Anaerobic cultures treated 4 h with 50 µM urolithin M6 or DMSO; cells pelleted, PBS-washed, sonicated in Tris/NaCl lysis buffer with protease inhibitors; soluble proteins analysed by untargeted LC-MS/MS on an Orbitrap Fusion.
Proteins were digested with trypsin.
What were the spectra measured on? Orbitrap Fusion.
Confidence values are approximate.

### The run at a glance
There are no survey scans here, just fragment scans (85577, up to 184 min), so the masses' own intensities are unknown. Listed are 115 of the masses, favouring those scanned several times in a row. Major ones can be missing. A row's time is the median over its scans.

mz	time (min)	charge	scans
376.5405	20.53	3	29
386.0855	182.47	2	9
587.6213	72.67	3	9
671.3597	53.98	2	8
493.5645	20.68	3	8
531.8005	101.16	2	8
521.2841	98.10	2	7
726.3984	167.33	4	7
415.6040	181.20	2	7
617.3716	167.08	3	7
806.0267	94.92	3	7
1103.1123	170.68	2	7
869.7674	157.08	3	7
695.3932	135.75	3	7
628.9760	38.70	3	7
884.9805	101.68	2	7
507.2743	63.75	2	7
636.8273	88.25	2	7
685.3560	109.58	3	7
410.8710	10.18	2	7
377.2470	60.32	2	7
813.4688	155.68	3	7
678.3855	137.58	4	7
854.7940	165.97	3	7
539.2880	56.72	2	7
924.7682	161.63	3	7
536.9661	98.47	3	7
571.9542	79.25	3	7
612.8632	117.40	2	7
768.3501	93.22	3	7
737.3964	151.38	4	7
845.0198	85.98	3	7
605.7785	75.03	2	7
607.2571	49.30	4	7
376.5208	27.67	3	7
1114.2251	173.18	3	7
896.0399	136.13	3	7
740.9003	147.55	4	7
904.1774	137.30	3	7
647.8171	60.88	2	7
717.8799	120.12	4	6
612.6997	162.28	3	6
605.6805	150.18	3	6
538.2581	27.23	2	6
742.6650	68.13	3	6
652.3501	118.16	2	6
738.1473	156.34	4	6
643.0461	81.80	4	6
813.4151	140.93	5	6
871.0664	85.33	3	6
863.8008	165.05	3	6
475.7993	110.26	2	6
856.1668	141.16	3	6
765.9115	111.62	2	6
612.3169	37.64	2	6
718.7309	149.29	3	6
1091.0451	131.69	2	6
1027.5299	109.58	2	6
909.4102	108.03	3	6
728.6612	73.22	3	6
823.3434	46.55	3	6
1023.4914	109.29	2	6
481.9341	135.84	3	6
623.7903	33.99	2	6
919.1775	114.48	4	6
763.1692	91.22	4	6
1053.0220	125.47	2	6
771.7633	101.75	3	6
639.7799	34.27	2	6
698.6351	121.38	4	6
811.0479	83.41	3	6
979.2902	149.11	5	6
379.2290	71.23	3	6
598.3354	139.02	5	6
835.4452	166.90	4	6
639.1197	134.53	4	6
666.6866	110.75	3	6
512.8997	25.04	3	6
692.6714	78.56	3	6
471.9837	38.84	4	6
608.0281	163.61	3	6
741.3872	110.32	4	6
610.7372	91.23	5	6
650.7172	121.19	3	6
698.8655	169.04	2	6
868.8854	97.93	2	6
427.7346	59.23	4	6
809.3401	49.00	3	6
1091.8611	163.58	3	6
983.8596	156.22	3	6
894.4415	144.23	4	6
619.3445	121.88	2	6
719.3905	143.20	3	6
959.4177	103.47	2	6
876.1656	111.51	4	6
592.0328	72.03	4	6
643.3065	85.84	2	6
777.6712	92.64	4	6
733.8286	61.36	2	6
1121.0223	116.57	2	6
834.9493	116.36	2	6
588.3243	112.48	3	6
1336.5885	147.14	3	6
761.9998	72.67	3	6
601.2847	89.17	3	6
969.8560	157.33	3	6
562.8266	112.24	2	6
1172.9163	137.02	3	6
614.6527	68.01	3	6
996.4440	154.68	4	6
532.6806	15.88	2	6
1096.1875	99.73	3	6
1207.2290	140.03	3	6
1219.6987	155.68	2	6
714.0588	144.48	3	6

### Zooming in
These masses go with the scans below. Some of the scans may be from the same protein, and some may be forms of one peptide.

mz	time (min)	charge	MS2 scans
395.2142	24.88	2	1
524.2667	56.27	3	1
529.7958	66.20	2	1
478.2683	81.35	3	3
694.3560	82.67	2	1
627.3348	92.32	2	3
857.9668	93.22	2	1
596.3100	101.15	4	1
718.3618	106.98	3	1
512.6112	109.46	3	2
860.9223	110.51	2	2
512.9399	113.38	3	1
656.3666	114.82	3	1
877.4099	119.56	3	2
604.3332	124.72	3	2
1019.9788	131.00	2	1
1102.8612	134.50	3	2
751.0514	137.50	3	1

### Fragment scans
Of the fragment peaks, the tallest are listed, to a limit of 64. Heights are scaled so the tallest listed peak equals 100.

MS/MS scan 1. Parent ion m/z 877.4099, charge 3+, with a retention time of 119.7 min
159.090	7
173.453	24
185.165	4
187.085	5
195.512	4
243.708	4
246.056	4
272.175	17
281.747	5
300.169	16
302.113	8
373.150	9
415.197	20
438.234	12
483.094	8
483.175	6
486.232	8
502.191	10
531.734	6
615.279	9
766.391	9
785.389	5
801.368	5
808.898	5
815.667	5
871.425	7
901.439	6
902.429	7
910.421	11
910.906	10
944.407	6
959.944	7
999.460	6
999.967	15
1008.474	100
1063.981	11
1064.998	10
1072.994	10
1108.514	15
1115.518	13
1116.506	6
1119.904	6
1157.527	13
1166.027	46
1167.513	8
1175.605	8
Assignments:
y3 +YQK 438.234
y6 +RGD 766.391
y9 +SFD 1115.518
y15++ 910.421
y16++ +V 959.944
y17++ +P 1008.474
y18++ +E 1072.994
y19++ +A 1108.514
y20++ +D 1166.027
b2 +IW 300.169
b3 +D 415.197
b4 +A 486.232
b5 +E 615.279
y17-H2O++ 999.460
y17-NH3++ 999.967
y18-H2O++ 1063.981
y20-NH3++ 1157.527
a2 272.175
int. WD 302.113
int. WDA 373.150
int. WDAE 502.191
Imm-W 159.090
Match: IWDAEPVNTFNLDSFDRGDYQK
Confidence: 0.90
Source protein: Alpha-1,4 glucan phosphorylase (WMQ36_22460, A0ABV1DBI9, Enterocloster hominis)

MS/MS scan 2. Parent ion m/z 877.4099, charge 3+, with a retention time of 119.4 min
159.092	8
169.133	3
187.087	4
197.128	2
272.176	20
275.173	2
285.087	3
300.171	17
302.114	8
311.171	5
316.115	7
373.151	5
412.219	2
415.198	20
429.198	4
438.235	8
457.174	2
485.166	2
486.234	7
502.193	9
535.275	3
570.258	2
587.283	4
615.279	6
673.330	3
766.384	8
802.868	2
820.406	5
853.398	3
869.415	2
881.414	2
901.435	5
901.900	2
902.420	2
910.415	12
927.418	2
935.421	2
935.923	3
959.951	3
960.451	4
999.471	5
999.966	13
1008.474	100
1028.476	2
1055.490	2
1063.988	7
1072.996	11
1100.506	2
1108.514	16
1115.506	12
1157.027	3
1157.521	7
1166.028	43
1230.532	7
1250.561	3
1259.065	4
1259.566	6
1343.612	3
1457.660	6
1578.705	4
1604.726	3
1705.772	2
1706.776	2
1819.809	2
Same precursor as scan 1 and at about the same time. Shared peaks include that scan's y6, y9, y15++, y16++, y17++, y18++, y19++ and y20++.
Assignments:
y2 +QK 275.173
y3 +Y 438.235
y6 +RGD 766.384
y7 +D 881.414
y8 +F 1028.476
y9 +S 1115.506
y10 +D 1230.532
y11 +L 1343.612
y12 +N 1457.660
y13 +F 1604.726
y13++ 802.868
y14 +T 1705.772
y14++ 853.398
y15 +N 1819.809
y15++ 910.415
y16++ +V 959.951
y17++ +P 1008.474
y18++ +E 1072.996
y19++ +A 1108.514
y20++ +D 1166.028
y21++ +W 1259.065
b2 +IW 300.171
b3 +D 415.198
b4 +A 486.234
b5 +E 615.279
y15-NH3++ 901.900
y17-H2O++ 999.471
y17-NH3++ 999.966
y18-H2O++ 1063.988
y20-H2O++ 1157.027
y20-NH3++ 1157.521
y21-NH3++ 1250.561
a2 272.176
a5 587.283
int. PV-CO 169.133
int. PV 197.128
int. WD 302.114
int. PVN 311.171
int. DAE 316.115
int. WDA 373.151
int. PVNT 412.219
int. WDAE 502.193
int. PVNTFN 673.330
Imm-W 159.092
y16++ iso1 960.451
y21++ iso1 1259.566
y14 iso1 1706.776
Match: IWDAEPVNTFNLDSFDRGDYQK
Confidence: 0.99
Source protein: Alpha-1,4 glucan phosphorylase (WMQ36_22460, A0ABV1DBI9, Enterocloster hominis)

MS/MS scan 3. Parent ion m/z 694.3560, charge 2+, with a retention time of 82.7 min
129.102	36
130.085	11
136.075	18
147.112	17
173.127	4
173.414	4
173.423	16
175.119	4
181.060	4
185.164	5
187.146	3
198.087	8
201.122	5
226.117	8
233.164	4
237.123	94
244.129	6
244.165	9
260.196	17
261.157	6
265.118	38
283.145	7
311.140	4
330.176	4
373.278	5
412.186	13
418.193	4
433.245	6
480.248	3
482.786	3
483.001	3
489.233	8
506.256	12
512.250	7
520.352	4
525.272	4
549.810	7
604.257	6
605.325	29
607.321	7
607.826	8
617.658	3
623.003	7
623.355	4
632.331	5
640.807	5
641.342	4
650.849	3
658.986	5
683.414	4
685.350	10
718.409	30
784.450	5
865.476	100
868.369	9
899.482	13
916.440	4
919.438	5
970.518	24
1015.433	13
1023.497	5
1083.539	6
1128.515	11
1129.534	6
Assignments:
y1 +K 147.112
y2 +L 260.196
y3 +I 373.278
y4 +F 520.352
y5 +Y 683.414
y6 +T 784.450
y7 +D 899.482
y8 +A 970.518
y9++ +K 549.810
y10++ +D 607.321
y11++ +S 650.849
b4 418.193
b5 +A 489.233
b6 +D 604.257
b8 +TY 868.369
b9 +F 1015.433
b10 +I 1128.515
y1-H2O 129.102
y1-NH3 130.085
p-H2O++ 685.350
int. TYF 412.186
int. TYFI 525.272
Imm-Y 136.075
y10++ iso1 607.826
Match: SSDKADTYFILK
Confidence: 0.99
Source protein: Alpha-1,4 glucan phosphorylase (WMQ36_22460, A0ABV1DBI9, Enterocloster hominis)

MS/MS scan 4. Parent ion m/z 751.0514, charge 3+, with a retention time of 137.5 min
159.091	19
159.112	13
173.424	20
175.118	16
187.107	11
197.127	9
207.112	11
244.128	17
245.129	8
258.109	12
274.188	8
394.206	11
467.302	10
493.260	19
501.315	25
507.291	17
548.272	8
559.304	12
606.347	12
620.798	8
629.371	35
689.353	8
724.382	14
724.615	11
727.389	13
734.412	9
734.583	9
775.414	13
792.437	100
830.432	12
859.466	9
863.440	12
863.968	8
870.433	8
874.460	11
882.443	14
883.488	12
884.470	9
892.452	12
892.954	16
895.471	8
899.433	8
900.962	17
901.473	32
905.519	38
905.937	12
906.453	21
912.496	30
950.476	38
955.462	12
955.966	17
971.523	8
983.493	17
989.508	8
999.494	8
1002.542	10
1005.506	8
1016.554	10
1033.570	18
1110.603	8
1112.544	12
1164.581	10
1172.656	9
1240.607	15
Assignments:
y5 493.260
y6 +I 606.347
y7 +Q 734.412
y8 +E 863.440
y9 +S 950.476
y11 +DV 1164.581
y14++ +AAA 689.353
b2 +VS 187.107
b7 727.389
b8 +F 874.460
b10 +AA 1016.554
a2 159.112
Match: VSNAELIFAAADVSEQISTASK
Confidence: 0.90
Source protein: Alpha-1,4 glucan phosphorylase (WMQ36_22460, A0ABV1DBI9, Enterocloster hominis)

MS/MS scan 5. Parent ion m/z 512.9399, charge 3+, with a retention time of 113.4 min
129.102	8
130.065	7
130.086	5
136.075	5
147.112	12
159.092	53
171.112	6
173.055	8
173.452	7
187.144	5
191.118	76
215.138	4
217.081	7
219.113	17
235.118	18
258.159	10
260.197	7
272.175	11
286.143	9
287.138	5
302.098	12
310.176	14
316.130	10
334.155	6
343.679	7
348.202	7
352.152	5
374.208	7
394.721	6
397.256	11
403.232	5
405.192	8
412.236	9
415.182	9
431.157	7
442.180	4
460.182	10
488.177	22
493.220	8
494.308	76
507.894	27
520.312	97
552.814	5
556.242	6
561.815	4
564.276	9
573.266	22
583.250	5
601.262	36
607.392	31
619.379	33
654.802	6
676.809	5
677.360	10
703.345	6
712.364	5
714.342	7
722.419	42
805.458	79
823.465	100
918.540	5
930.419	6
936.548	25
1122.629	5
Assignments:
y1 +K 147.112
y2 +I 260.197
y3 +H 397.256
y4 +P 494.308
y5 +L 607.392
y6 +D 722.419
y7 +T 823.465
y7++ 412.236
y8 +I 936.548
y9 +W 1122.629
y9++ 561.815
y12++ +GDE 712.364
b2 +IG 171.112
b3 +D 286.143
b4 +E 415.182
b5 +W 601.262
b6 +I 714.342
b8 +TD 930.419
y1-H2O 129.102
y1-NH3 130.086
y7-H2O 805.458
y7-H2O++ 403.232
y8-H2O 918.540
y9-H2O++ 552.814
b5-H2O 583.250
a5 573.266
int. GD 173.055
int. IT-CO 187.144
int. IT 215.138
int. TD 217.081
int. PH 235.118
int. GDE 302.098
int. EW 316.130
int. LPH 348.202
int. DEW 431.157
int. GDEW 488.177
Imm-W 159.092
Match: IGDEWITDLPHIK
Confidence: 0.99
Source protein: Alpha-1,4 glucan phosphorylase (WMQ36_22460, A0ABV1DBI9, Enterocloster hominis) (or a close relative)

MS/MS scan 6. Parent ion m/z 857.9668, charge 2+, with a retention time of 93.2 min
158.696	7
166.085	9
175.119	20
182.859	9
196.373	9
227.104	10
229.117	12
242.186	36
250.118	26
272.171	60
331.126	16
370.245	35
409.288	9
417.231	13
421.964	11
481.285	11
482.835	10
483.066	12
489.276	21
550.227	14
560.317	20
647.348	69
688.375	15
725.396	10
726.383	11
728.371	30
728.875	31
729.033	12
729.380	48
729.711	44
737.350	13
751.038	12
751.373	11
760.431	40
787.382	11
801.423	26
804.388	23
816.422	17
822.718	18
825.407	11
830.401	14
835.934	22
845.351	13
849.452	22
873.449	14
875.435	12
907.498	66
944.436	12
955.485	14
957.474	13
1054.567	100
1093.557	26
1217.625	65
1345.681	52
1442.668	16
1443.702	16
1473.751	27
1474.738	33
Assignments:
y1 +R 175.119
y4 +SVQ 489.276
y5 +A 560.317
y6 +S 647.348
y7 +I 760.431
y8 +F 907.498
y9 +F 1054.567
y10 +Y 1217.625
y11 +Q 1345.681
y12 +Q 1473.751
y13++ +K 801.423
b2 +LK 242.186
b3 +Q 370.245
y12-H2O++ 728.371
y12-NH3++ 728.875
p-NH3++ 849.452
y12-NH3++ iso1 729.380
Match: LKQQYFFISASVQR
Confidence: 0.99
Source protein: Alpha-1,4 glucan phosphorylase (WMQ36_22460, A0ABV1DBI9, Enterocloster hominis)

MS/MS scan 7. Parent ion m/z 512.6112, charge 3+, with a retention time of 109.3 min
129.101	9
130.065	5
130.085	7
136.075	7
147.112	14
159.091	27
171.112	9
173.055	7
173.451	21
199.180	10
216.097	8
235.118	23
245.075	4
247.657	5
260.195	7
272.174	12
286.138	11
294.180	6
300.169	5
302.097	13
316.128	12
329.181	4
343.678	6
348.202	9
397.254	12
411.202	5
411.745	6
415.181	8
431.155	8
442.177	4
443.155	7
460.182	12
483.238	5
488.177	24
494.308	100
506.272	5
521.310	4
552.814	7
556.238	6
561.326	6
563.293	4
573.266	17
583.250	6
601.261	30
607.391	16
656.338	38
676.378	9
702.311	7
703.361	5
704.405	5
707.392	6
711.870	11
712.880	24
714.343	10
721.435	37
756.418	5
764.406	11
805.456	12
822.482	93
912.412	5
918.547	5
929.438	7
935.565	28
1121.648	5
Assignments:
y1 +K 147.112
y2 +I 260.195
y3 +H 397.254
y4 +P 494.308
y4++ 247.657
y5 +L 607.391
y6 +N 721.435
y7 +T 822.482
y7++ 411.745
y8 +I 935.565
y9 +W 1121.648
y9++ 561.326
y12++ +GDE 711.870
b2 +IG 171.112
b3 +D 286.138
b4 +E 415.181
b5 +W 601.261
b6 +I 714.343
b8 +TN 929.438
y1-H2O 129.101
y1-NH3 130.085
y6-NH3 704.405
y7-NH3 805.456
y8-NH3 918.547
y9-NH3++ 552.814
y12-NH3++ 703.361
b5-H2O 583.250
b8-NH3 912.412
a5 573.266
int. GD 173.055
int. TN 216.097
int. PH 235.118
int. DE 245.075
int. WI-CO 272.174
int. WI 300.169
int. GDE 302.097
int. EW 316.128
int. ITN 329.181
int. LPH 348.202
int. DEW 431.155
int. GDEW 488.177
Imm-W 159.091
Match: IGDEWITNLPHIK
Confidence: 0.99
Source protein: Alpha-1,4 glucan phosphorylase (WMQ36_22460, A0ABV1DBI9, Enterocloster hominis)

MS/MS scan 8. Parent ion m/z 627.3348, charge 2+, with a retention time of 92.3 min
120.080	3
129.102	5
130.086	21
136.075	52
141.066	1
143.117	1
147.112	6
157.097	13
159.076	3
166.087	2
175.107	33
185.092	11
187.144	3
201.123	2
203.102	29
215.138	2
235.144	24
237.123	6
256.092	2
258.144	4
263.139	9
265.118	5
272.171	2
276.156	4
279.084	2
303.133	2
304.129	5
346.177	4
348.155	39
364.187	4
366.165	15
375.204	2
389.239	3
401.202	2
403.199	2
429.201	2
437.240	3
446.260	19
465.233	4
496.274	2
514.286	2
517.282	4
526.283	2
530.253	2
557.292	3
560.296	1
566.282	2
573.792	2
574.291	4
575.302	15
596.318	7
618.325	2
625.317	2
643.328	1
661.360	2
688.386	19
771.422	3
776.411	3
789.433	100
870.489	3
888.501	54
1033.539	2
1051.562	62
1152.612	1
Assignments:
y1 +K 147.112
y2 +E 276.156
y3 +L 389.239
y4 +G 446.260
y5 +E 575.302
y6 +L 688.386
y7 +T 789.433
y8 +V 888.501
y9 +Y 1051.562
y9++ 526.283
y10 +T 1152.612
b2 +TT 203.102
b3 +Y 366.165
b4 +V 465.233
b5 +T 566.282
y1-H2O 129.102
y1-NH3 130.086
y2-H2O 258.144
y5-H2O 557.292
y7-H2O 771.422
y8-H2O 870.489
y9-H2O++ 517.282
b2-H2O 185.092
b3-H2O 348.155
b6-H2O 661.360
a2 175.107
a4 437.240
p-H2O++ 618.325
int. TL-CO 187.144
int. VT 201.123
int. TL 215.138
int. YV-CO 235.144
int. TY-CO 237.123
int. YV 263.139
int. TY 265.118
int. TYV-H2O 346.177
int. TYV 364.187
int. TLEG 401.202
Imm-Y 136.075
Match: TTYVTLEGLEK
Confidence: 0.99
Source protein: Farnesyl diphosphate synthase (CLOSTASPAR_01920, C0CY44, [Clostridium] asparagiforme)

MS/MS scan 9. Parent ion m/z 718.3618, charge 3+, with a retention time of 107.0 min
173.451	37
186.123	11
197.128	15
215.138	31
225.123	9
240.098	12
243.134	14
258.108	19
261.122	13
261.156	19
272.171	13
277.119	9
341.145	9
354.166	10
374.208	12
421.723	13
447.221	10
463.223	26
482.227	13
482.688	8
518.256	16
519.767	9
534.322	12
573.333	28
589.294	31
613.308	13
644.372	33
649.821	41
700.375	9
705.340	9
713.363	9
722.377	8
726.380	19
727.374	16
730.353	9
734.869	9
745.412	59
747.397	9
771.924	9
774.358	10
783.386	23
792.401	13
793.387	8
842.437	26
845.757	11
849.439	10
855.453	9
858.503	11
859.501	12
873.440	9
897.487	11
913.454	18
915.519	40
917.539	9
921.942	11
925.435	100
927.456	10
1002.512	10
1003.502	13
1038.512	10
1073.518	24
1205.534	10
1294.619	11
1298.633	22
Assignments:
y8 925.435
y8++ 463.223
y9 +L 1038.512
y9++ 519.767
y11 +PY 1298.633
y11++ 649.821
b2 +EI 243.134
b5 +EQI 613.308
b7 +IE 855.453
y12-H2O++ 705.340
y17-H2O++ 1003.502
b2-H2O 225.123
b3-H2O 354.166
b4-H2O 482.227
a2 215.138
int. PYL 374.208
Match: EIEQIIEPYLPEETGHQK
Confidence: 0.90
Source protein: Farnesyl diphosphate synthase (CLOSTASPAR_01920, C0CY44, [Clostridium] asparagiforme)
Further peaks fit a co-eluting peptide: SGKPDQLFEAYGLTAANVAAK (3+, m/z 717.71): y6 573.333, y7 644.372, b7 726.380, y9 858.503, b8 873.440, y10 915.519, b10 1073.518

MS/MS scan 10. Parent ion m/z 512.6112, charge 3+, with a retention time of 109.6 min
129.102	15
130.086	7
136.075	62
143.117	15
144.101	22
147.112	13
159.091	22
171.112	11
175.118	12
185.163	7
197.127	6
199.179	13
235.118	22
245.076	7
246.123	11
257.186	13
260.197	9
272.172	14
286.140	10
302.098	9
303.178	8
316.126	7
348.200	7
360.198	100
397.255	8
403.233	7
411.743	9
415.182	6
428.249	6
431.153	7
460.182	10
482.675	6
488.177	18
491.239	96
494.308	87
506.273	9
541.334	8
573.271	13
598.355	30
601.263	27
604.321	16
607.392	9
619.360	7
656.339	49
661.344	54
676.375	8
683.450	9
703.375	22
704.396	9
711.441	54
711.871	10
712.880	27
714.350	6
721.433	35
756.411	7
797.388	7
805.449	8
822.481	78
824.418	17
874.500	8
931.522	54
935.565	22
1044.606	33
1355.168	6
The same precursor as scan 7 and at about the same time. The peaks in common include scan 7's y3, y4, y5, y6, y7, y7++, y8 and y12++.
Assignments:
y1 +K 147.112
y2 +I 260.197
y3 +H 397.255
y4 +P 494.308
y5 +L 607.392
y6 +N 721.433
y7 +T 822.481
y7++ 411.743
y8 +I 935.565
y12++ 711.871
b2 +IG 171.112
b3 +D 286.140
b4 +E 415.182
b5 +W 601.263
b6 +I 714.350
y1-H2O 129.102
y1-NH3 130.086
y7-NH3 805.449
y7-NH3++ 403.233
b7-H2O 797.388
a2 143.117
int. GDE 302.098
int. LPH 348.200
int. DEW 431.153
int. GDEW 488.177
Imm-W 159.091
Match: IGDEWITNLPHIK
Confidence: 0.99
Source protein: Alpha-1,4 glucan phosphorylase (WMQ36_22460, A0ABV1DBI9, Enterocloster hominis)

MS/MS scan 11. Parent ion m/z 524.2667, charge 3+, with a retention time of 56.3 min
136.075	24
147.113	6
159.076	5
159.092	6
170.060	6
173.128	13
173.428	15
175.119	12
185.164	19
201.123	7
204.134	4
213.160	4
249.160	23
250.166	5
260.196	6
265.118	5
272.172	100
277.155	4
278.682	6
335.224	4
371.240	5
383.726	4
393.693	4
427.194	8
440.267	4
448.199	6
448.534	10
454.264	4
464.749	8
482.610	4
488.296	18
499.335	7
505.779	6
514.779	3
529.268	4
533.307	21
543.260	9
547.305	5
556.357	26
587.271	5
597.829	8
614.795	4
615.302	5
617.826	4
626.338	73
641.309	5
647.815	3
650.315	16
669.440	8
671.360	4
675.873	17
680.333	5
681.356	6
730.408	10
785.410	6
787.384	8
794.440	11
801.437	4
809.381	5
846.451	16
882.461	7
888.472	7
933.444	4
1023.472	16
Assignments:
y1 +R 175.119
y2 +P 272.172
y5 +EVD 615.302
y7 +GI 785.410
y11++ 647.815
b2 +YI 277.155
b5 +KEH 671.360
b6++ +N[Deamidated] 393.693
b9++ +GIE 543.260
b11++ +VD 650.315
b11-H2O++ 641.309
a2 249.160
Imm-Y 136.075
Match: YIKEHN[Deamidated]GIEVDPR
Confidence: 0.98
Source protein: Alpha-1,4 glucan phosphorylase (WMQ36_22460, A0ABV1DBI9, Enterocloster hominis)

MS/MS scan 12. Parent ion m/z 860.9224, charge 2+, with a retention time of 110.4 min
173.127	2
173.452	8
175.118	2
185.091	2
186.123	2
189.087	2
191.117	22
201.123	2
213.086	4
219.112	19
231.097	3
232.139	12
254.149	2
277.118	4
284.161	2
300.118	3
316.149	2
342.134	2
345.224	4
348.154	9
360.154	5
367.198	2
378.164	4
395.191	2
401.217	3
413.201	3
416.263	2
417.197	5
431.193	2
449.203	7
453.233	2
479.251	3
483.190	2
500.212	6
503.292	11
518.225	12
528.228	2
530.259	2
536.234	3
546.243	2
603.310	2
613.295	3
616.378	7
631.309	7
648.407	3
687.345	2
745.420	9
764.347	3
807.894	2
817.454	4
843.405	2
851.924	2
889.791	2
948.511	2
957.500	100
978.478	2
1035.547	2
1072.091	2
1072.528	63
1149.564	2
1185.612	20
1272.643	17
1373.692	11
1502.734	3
Assignments:
y1 +R 175.118
y2 +G 232.139
y3 +I 345.224
y4 +A 416.263
y5 +S 503.292
y6 +I 616.378
y7 +E 745.420
y9 +PD 957.500
y9++ 479.251
y10 +D 1072.528
y11 +I 1185.612
y12 +S 1272.643
y13 +T 1373.692
y13++ 687.345
y14 +E 1502.734
b2 +AF 219.112
b3 +E 348.154
b4 +T 449.203
b5 +S 536.234
b7 +ID 764.347
b4-H2O 431.193
b5-H2O 518.225
b6-H2O 631.309
a2 191.117
p-H2O++ 851.924
int. SI-CO 173.127
int. DP-CO 185.091
int. TS 189.087
int. SI 201.123
int. DP 213.086
int. ET 231.097
int. FE 277.118
int. SID 316.149
int. FET-H2O 360.154
int. FET 378.164
int. SIDP 413.201
int. TSID 417.197
Match: AFETSIDPDEISAIGR
Confidence: 0.99
Source protein: Farnesyl diphosphate synthase (CLOSTASPAR_01920, C0CY44, [Clostridium] asparagiforme)

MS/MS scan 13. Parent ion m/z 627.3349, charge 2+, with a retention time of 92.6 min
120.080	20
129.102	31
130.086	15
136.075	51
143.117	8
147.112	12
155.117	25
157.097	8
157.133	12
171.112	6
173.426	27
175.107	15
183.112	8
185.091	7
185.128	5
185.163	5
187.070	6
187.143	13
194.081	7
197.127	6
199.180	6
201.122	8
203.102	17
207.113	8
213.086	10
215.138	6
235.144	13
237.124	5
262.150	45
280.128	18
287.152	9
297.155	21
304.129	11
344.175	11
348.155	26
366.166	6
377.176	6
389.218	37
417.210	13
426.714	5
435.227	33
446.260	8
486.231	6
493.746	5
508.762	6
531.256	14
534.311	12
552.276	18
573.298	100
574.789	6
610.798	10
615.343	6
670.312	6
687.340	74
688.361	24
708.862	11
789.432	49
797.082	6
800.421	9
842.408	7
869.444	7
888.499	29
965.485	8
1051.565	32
Same precursor as scan 8 and at about the same time. Shared peaks include scan 8's b2, b3, y1, y4, y7, y8 and y9.
Assignments:
y1 +K 147.112
y4 +GLE 446.260
y7 +TLE 789.432
y8 +V 888.499
y9 +Y 1051.565
b2 +TT 203.102
b3 +Y 366.166
y1-H2O 129.102
y1-NH3 130.086
b2-H2O 185.091
b3-H2O 348.155
a2 175.107
Imm-Y 136.075
Match: TTYVTLEGLEK
Confidence: 0.99
Source protein: Farnesyl diphosphate synthase (CLOSTASPAR_01920, C0CY44, [Clostridium] asparagiforme)

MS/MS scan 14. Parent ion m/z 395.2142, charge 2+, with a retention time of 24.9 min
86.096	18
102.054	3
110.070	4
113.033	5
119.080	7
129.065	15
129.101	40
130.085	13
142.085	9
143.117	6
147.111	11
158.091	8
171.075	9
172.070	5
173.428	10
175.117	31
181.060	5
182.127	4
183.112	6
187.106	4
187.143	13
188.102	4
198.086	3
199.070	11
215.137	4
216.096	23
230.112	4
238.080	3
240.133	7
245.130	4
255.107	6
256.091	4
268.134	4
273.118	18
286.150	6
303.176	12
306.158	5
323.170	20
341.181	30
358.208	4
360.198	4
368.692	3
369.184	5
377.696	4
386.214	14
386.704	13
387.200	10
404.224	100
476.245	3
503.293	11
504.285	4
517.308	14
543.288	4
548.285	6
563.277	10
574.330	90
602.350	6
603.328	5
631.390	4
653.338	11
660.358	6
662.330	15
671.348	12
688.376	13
Assignments:
y1 +R 175.117
y2 +Q 303.176
y3 +T 404.224
y4 +I 517.308
y5 +G 574.330
y6 +N 688.376
b2 +TN 216.096
b3 +G 273.118
y1-NH3 158.091
y2-NH3 286.150
y3-NH3 387.200
y6-NH3 671.348
b2-H2O 198.086
b2-NH3 199.070
b3-H2O 255.107
b3-NH3 256.091
a2 188.102
p-H2O++ 386.214
p-NH3++ 386.704
int. NG 172.070
int. IT-CO 187.143
int. IT 215.137
int. TQ 230.112
Imm-L/I 86.096
Match: TNGITQR
Confidence: 0.99
Source protein: Alpha-1,4 glucan phosphorylase (WMQ36_22460, A0ABV1DBI9, Enterocloster hominis)

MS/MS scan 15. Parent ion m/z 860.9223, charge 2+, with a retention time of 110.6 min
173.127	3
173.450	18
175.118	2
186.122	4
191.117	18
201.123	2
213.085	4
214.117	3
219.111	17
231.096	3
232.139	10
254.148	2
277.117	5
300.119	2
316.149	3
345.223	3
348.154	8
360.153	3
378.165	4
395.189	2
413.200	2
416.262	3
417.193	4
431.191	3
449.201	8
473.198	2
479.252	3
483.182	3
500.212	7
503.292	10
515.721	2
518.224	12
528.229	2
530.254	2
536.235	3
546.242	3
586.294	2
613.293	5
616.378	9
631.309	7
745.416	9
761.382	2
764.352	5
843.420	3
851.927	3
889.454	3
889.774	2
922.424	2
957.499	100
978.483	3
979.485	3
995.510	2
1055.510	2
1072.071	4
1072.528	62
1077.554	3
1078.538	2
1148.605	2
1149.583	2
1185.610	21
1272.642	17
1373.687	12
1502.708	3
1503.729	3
The same precursor as scan 12 and at about the same time. The peaks in common include that scan's y7, y9, y9++, y10, y11, y12, y13 and y14.
Assignments:
y1 +R 175.118
y2 +G 232.139
y3 +I 345.223
y4 +A 416.262
y5 +S 503.292
y6 +I 616.378
y7 +E 745.416
y9 +PD 957.499
y9++ 479.252
y10 +D 1072.528
y11 +I 1185.610
y12 +S 1272.642
y13 +T 1373.687
y14 +E 1502.708
b2 +AF 219.111
b3 +E 348.154
b4 +T 449.201
b5 +S 536.235
b7 +ID 764.352
y8-NH3 843.420
y10-NH3 1055.510
b4-H2O 431.191
b5-H2O 518.224
b6-H2O 631.309
a2 191.117
p-H2O++ 851.927
int. SI-CO 173.127
int. SI 201.123
int. DP 213.085
int. ET 231.096
int. FE 277.117
int. SID 316.149
int. FET-H2O 360.153
int. FET 378.165
int. SIDP 413.200
int. TSID 417.193
Match: AFETSIDPDEISAIGR
Confidence: 0.99
Source protein: Farnesyl diphosphate synthase (CLOSTASPAR_01920, C0CY44, [Clostridium] asparagiforme)

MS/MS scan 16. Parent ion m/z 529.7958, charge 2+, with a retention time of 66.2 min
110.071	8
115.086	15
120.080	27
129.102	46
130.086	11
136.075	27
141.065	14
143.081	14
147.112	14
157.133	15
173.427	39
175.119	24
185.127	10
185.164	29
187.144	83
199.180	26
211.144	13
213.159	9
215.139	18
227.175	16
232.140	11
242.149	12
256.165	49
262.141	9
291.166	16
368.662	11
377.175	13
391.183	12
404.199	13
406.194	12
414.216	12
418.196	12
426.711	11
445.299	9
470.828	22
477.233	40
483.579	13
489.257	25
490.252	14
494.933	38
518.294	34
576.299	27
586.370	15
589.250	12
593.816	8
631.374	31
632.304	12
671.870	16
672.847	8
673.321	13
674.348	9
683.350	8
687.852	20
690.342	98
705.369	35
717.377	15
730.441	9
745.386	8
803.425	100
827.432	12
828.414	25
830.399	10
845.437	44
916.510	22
Assignments:
y1 +K 147.112
y3 +SG 291.166
y4 +D 406.194
y5 +A 477.233
y6 +V 576.299
y7 +N 690.342
y8 +L 803.425
y9 +I 916.510
b2 +AA 143.081
b3 +I 256.165
y1-H2O 129.102
y1-NH3 130.086
y7-NH3 673.321
a2 115.086
Match: AAILNVADSGK
Confidence: 0.99
Source protein: Alpha-1,4 glucan phosphorylase (WMQ36_22460, A0ABV1DBI9, Enterocloster hominis)

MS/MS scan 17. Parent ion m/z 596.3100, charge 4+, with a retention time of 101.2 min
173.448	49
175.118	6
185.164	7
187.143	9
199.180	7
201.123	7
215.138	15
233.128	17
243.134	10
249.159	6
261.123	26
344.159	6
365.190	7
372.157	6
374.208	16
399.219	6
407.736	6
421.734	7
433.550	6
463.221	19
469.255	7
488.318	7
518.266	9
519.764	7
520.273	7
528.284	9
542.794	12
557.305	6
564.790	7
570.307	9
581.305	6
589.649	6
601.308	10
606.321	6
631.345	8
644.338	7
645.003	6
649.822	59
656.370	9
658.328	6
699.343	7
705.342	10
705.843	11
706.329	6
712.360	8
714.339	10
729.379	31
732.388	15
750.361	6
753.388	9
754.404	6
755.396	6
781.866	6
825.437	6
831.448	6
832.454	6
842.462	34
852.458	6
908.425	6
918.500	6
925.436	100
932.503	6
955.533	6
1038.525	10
Against scan 9, this peptide measures about 229.15 Da heavier. The peaks in common include that scan's y8, y8++, y9, y9++ and y11++. Moved by the same mass: scan 9's b5 to 842.462 (b7 here).
Assignments:
y4 469.255
y5 +T 570.307
y6 +E 699.343
y8 +PE 925.436
y8++ 463.221
y9 +L 1038.525
y9++ 519.764
y11++ +PY 649.822
y11+++ 433.550
y12++ +E 714.339
b5 601.308
b6 +Q 729.379
b6++ 365.190
b7 +I 842.462
b7++ 421.734
b8 +I 955.533
b9++ +E 542.794
y8-NH3 908.425
y12-H2O++ 705.342
y12-NH3++ 705.843
b6-NH3 712.360
b7-NH3 825.437
int. EI-CO 215.138
int. PY-CO 233.128
int. EI 243.134
int. PY 261.123
int. PYL 374.208
Match: TKEIEQIIEPYLPEETGHQK
Confidence: 0.99
Source protein: Farnesyl diphosphate synthase (CLOSTASPAR_01920, C0CY44, [Clostridium] asparagiforme)

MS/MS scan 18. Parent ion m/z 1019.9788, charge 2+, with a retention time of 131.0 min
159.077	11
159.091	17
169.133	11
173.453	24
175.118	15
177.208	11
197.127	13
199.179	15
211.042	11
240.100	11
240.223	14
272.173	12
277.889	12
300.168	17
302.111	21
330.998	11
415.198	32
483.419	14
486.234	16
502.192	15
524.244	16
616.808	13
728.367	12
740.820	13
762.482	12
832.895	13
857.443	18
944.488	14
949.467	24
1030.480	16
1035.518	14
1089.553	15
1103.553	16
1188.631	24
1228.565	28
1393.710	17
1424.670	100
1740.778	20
Relative to scan 1, the neutral mass is about 591.26 Da lighter. Recurring here: that scan's b2, b3 and b4. Shifted by that mass: that scan's y9 to 524.244 (y4 here).
Assignments:
y1 +R 175.118
y4 +SFD 524.244
y10 1228.565
y12 +PV 1424.670
b2 +IW 300.168
b3 +D 415.198
b4 +A 486.234
a2 272.173
int. WDAE 502.192
Imm-W 159.091
Match: IWDAEPVNTFNLDSFDR
Confidence: 0.90
Source protein: Alpha-1,4 glucan phosphorylase (WMQ36_22460, A0ABV1DBI9, Enterocloster hominis)

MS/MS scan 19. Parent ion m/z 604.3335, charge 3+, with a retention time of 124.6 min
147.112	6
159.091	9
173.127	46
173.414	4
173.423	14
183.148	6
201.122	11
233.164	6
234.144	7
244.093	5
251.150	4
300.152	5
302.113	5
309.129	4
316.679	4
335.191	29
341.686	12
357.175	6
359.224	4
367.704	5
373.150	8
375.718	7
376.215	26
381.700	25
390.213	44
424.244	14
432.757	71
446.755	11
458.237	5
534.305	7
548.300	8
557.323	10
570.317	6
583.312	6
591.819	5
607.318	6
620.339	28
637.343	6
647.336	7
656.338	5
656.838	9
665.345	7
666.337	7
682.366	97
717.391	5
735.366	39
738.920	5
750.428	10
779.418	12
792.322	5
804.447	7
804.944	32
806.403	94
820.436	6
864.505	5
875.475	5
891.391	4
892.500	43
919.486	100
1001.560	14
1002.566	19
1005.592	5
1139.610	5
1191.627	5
Assignments:
y1 +K 147.112
y2 +S 234.144
y3 +T 335.191
y5 +WV 620.339
y6 +D 735.366
y7 +A 806.403
y8 +L 919.486
b6 682.366
b6++ 341.686
b7 +P 779.418
b7++ 390.213
b8 +L 892.500
b8++ 446.755
b9 +L 1005.592
b6-NH3 665.345
b7-NH3++ 381.700
b8-NH3 875.475
a2 233.164
a8 864.505
int. VT-CO 173.127
int. VT 201.122
int. LH 251.150
int. LAD 300.152
int. DW 302.113
int. HGN 309.129
int. ADW 373.150
Imm-W 159.091
Match: FLLHGNPLLADWVTSK
Confidence: 0.99
Source protein: Alpha-1,4 glucan phosphorylase (WMQ36_22460, A0ABV1DBI9, Enterocloster hominis)

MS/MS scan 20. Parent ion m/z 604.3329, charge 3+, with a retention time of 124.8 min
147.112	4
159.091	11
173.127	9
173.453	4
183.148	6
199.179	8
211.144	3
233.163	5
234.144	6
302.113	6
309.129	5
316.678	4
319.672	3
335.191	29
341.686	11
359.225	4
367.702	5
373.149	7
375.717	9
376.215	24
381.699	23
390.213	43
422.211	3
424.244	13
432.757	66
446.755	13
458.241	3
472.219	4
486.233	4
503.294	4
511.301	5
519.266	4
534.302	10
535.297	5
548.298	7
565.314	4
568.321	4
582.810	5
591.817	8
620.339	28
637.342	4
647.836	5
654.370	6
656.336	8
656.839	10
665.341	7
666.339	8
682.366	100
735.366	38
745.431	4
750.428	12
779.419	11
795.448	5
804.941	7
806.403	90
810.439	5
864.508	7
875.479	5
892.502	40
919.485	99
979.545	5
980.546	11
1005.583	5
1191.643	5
The same precursor as scan 19 and at about the same time. The peaks in common include that scan's b9, y1, y2, y3, y5, y6, y7 and y8.
Assignments:
y1 +K 147.112
y2 +S 234.144
y3 +T 335.191
y5 +WV 620.339
y6 +D 735.366
y7 +A 806.403
y8 +L 919.485
y10++ +PL 565.314
b4 511.301
b5 +G 568.321
b6 +N 682.366
b6++ 341.686
b7 +P 779.419
b7++ 390.213
b8 +L 892.502
b8++ 446.755
b9 +L 1005.583
b9++ 503.294
b11 +AD 1191.643
b6-NH3 665.341
b7-NH3++ 381.699
b8-NH3 875.479
a2 233.163
a6 654.370
a8 864.508
int. PL-CO 183.148
int. PL 211.144
int. DW 302.113
int. HGN 309.129
int. ADW 373.149
int. LHGN 422.211
int. ADWV 472.219
int. LADW 486.233
Imm-W 159.091
Match: FLLHGNPLLADWVTSK
Confidence: 0.99
Source protein: Alpha-1,4 glucan phosphorylase (WMQ36_22460, A0ABV1DBI9, Enterocloster hominis)

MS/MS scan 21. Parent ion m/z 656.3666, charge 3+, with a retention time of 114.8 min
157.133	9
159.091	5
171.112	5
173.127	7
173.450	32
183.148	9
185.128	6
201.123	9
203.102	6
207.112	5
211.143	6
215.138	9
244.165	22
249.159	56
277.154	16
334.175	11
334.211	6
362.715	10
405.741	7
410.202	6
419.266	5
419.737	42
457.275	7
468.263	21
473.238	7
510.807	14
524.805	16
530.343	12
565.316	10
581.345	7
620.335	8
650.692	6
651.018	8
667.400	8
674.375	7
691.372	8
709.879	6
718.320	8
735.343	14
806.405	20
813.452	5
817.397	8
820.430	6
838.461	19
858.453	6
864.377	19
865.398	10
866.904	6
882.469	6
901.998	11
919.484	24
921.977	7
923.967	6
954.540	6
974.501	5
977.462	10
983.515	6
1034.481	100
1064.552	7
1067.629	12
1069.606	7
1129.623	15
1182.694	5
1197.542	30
Relative to scan 19, this peptide measures about 156.10 Da heavier. Shared peaks include scan 19's y5, y7 and y8. Shifted by that mass, divided by the ion's charge: that scan's b6 to 838.461 (b7 here), b6++ to 419.737 (b7++ here), b7++ to 468.263 (b8++ here), b8++ to 524.805 (b9++ here).
Assignments:
y5 620.335
y7 +AD 806.405
y8 +L 919.484
y10 +PL 1129.623
y10++ 565.316
b4 530.343
b5 +H 667.400
b6++ +G 362.715
b7 +N 838.461
b7++ 419.737
b8++ +P 468.263
b9++ +L 524.805
b10++ +L 581.345
b12++ +AD 674.375
p-NH3+++ 650.692
Imm-W 159.091
Match: RFLLHGNPLLADWVTSK
Confidence: 0.99
Source protein: Alpha-1,4 glucan phosphorylase (WMQ36_22460, A0ABV1DBI9, Enterocloster hominis)
Further peaks fit a co-eluting peptide: IYGLEFDYYK (2+, m/z 655.82): b2 277.154, b3 334.175, y3 473.238, y6 864.377, y7 977.462, y8 1034.481, y9 1197.542

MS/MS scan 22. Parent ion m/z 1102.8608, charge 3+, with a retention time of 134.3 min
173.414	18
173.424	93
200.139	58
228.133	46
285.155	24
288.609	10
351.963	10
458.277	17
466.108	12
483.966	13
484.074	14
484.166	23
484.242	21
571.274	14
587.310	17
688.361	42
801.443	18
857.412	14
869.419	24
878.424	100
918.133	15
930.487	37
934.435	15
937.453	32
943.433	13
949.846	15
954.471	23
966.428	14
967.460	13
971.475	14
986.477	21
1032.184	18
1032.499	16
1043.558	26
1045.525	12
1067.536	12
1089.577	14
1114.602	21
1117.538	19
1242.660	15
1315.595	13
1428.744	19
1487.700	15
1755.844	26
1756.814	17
Assignments: no ion series assigned
Match: not identified

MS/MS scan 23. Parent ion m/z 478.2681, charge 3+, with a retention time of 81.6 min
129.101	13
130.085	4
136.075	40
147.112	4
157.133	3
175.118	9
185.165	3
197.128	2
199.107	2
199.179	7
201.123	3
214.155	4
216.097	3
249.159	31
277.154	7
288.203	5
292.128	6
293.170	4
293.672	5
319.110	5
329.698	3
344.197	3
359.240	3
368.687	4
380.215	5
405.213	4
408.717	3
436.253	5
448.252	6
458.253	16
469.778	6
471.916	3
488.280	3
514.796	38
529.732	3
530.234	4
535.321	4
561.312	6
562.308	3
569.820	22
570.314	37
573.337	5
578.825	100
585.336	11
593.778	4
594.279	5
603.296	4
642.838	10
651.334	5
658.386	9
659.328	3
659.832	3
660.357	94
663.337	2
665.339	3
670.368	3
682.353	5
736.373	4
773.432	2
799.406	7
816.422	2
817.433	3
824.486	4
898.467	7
Assignments:
y1 +R 175.118
y5++ 344.197
y6++ +E 408.717
y7++ +V 458.253
y8++ +I 514.796
y9++ +Q 578.825
y10++ +Y 660.357
b2 +IY 277.154
b3 +Q 405.213
y5-NH3 670.368
y6-NH3 799.406
y7-NH3 898.467
y9-H2O++ 569.820
y9-NH3++ 570.314
a2 249.159
int. YQ 292.128
Imm-Y 136.075
Match: IYQIVEEINRR
Confidence: 0.99
Source protein: Alpha-1,4 glucan phosphorylase (WMQ36_22460, A0ABV1DBI9, Enterocloster hominis)

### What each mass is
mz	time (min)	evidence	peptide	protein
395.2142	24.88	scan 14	TNGITQR	Alpha-1,4 glucan phosphorylase (A0ABV1DBI9)
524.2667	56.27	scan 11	YIKEHN[Deamidated]GIEVDPR	Alpha-1,4 glucan phosphorylase (A0ABV1DBI9)
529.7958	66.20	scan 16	AAILNVADSGK	Alpha-1,4 glucan phosphorylase (A0ABV1DBI9)
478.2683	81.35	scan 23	IYQIVEEINRR	Alpha-1,4 glucan phosphorylase (A0ABV1DBI9)
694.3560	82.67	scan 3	SSDKADTYFILK	Alpha-1,4 glucan phosphorylase (A0ABV1DBI9)
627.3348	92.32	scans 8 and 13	TTYVTLEGLEK	Farnesyl diphosphate synthase (C0CY44)
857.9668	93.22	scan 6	LKQQYFFISASVQR	Alpha-1,4 glucan phosphorylase (A0ABV1DBI9)
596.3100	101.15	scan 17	TKEIEQIIEPYLPEETGHQK	Farnesyl diphosphate synthase (C0CY44)
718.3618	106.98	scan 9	EIEQIIEPYLPEETGHQK	Farnesyl diphosphate synthase (C0CY44)
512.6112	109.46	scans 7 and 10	IGDEWITNLPHIK	Alpha-1,4 glucan phosphorylase (A0ABV1DBI9)
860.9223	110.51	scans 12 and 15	AFETSIDPDEISAIGR	Farnesyl diphosphate synthase (C0CY44)
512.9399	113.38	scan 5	IGDEWITDLPHIK	Alpha-1,4 glucan phosphorylase (A0ABV1DBI9) (or a close relative)
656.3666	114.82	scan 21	RFLLHGNPLLADWVTSK	Alpha-1,4 glucan phosphorylase (A0ABV1DBI9)
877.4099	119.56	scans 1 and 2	IWDAEPVNTFNLDSFDRGDYQK	Alpha-1,4 glucan phosphorylase (A0ABV1DBI9)
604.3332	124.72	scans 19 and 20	FLLHGNPLLADWVTSK	Alpha-1,4 glucan phosphorylase (A0ABV1DBI9)
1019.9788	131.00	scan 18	IWDAEPVNTFNLDSFDR	Alpha-1,4 glucan phosphorylase (A0ABV1DBI9)
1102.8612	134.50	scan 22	unassigned	-
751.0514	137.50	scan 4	VSNAELIFAAADVSEQISTASK	Alpha-1,4 glucan phosphorylase (A0ABV1DBI9)

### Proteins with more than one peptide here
- Scans 1, 2, 3, 4, 5, 6, 7, 10, 11, 14, 16, 18, 19, 20, 21 and 23: 13 peptides of Alpha-1,4 glucan phosphorylase (WMQ36_22460, A0ABV1DBI9, Enterocloster hominis). These scans cover residues 230-251, 280-293, 378-388, 459-495, 524-536, 626-647, 747-758 and 783-793 of its 817 residues. 1 of the peptides could also come from a close relative.
- Scans 8, 9, 12, 13, 15 and 17: 4 peptides of Farnesyl diphosphate synthase (CLOSTASPAR_01920, C0CY44, [Clostridium] asparagiforme). These scans cover residues 15-34, 133-148 and 255-265 of its 303 residues.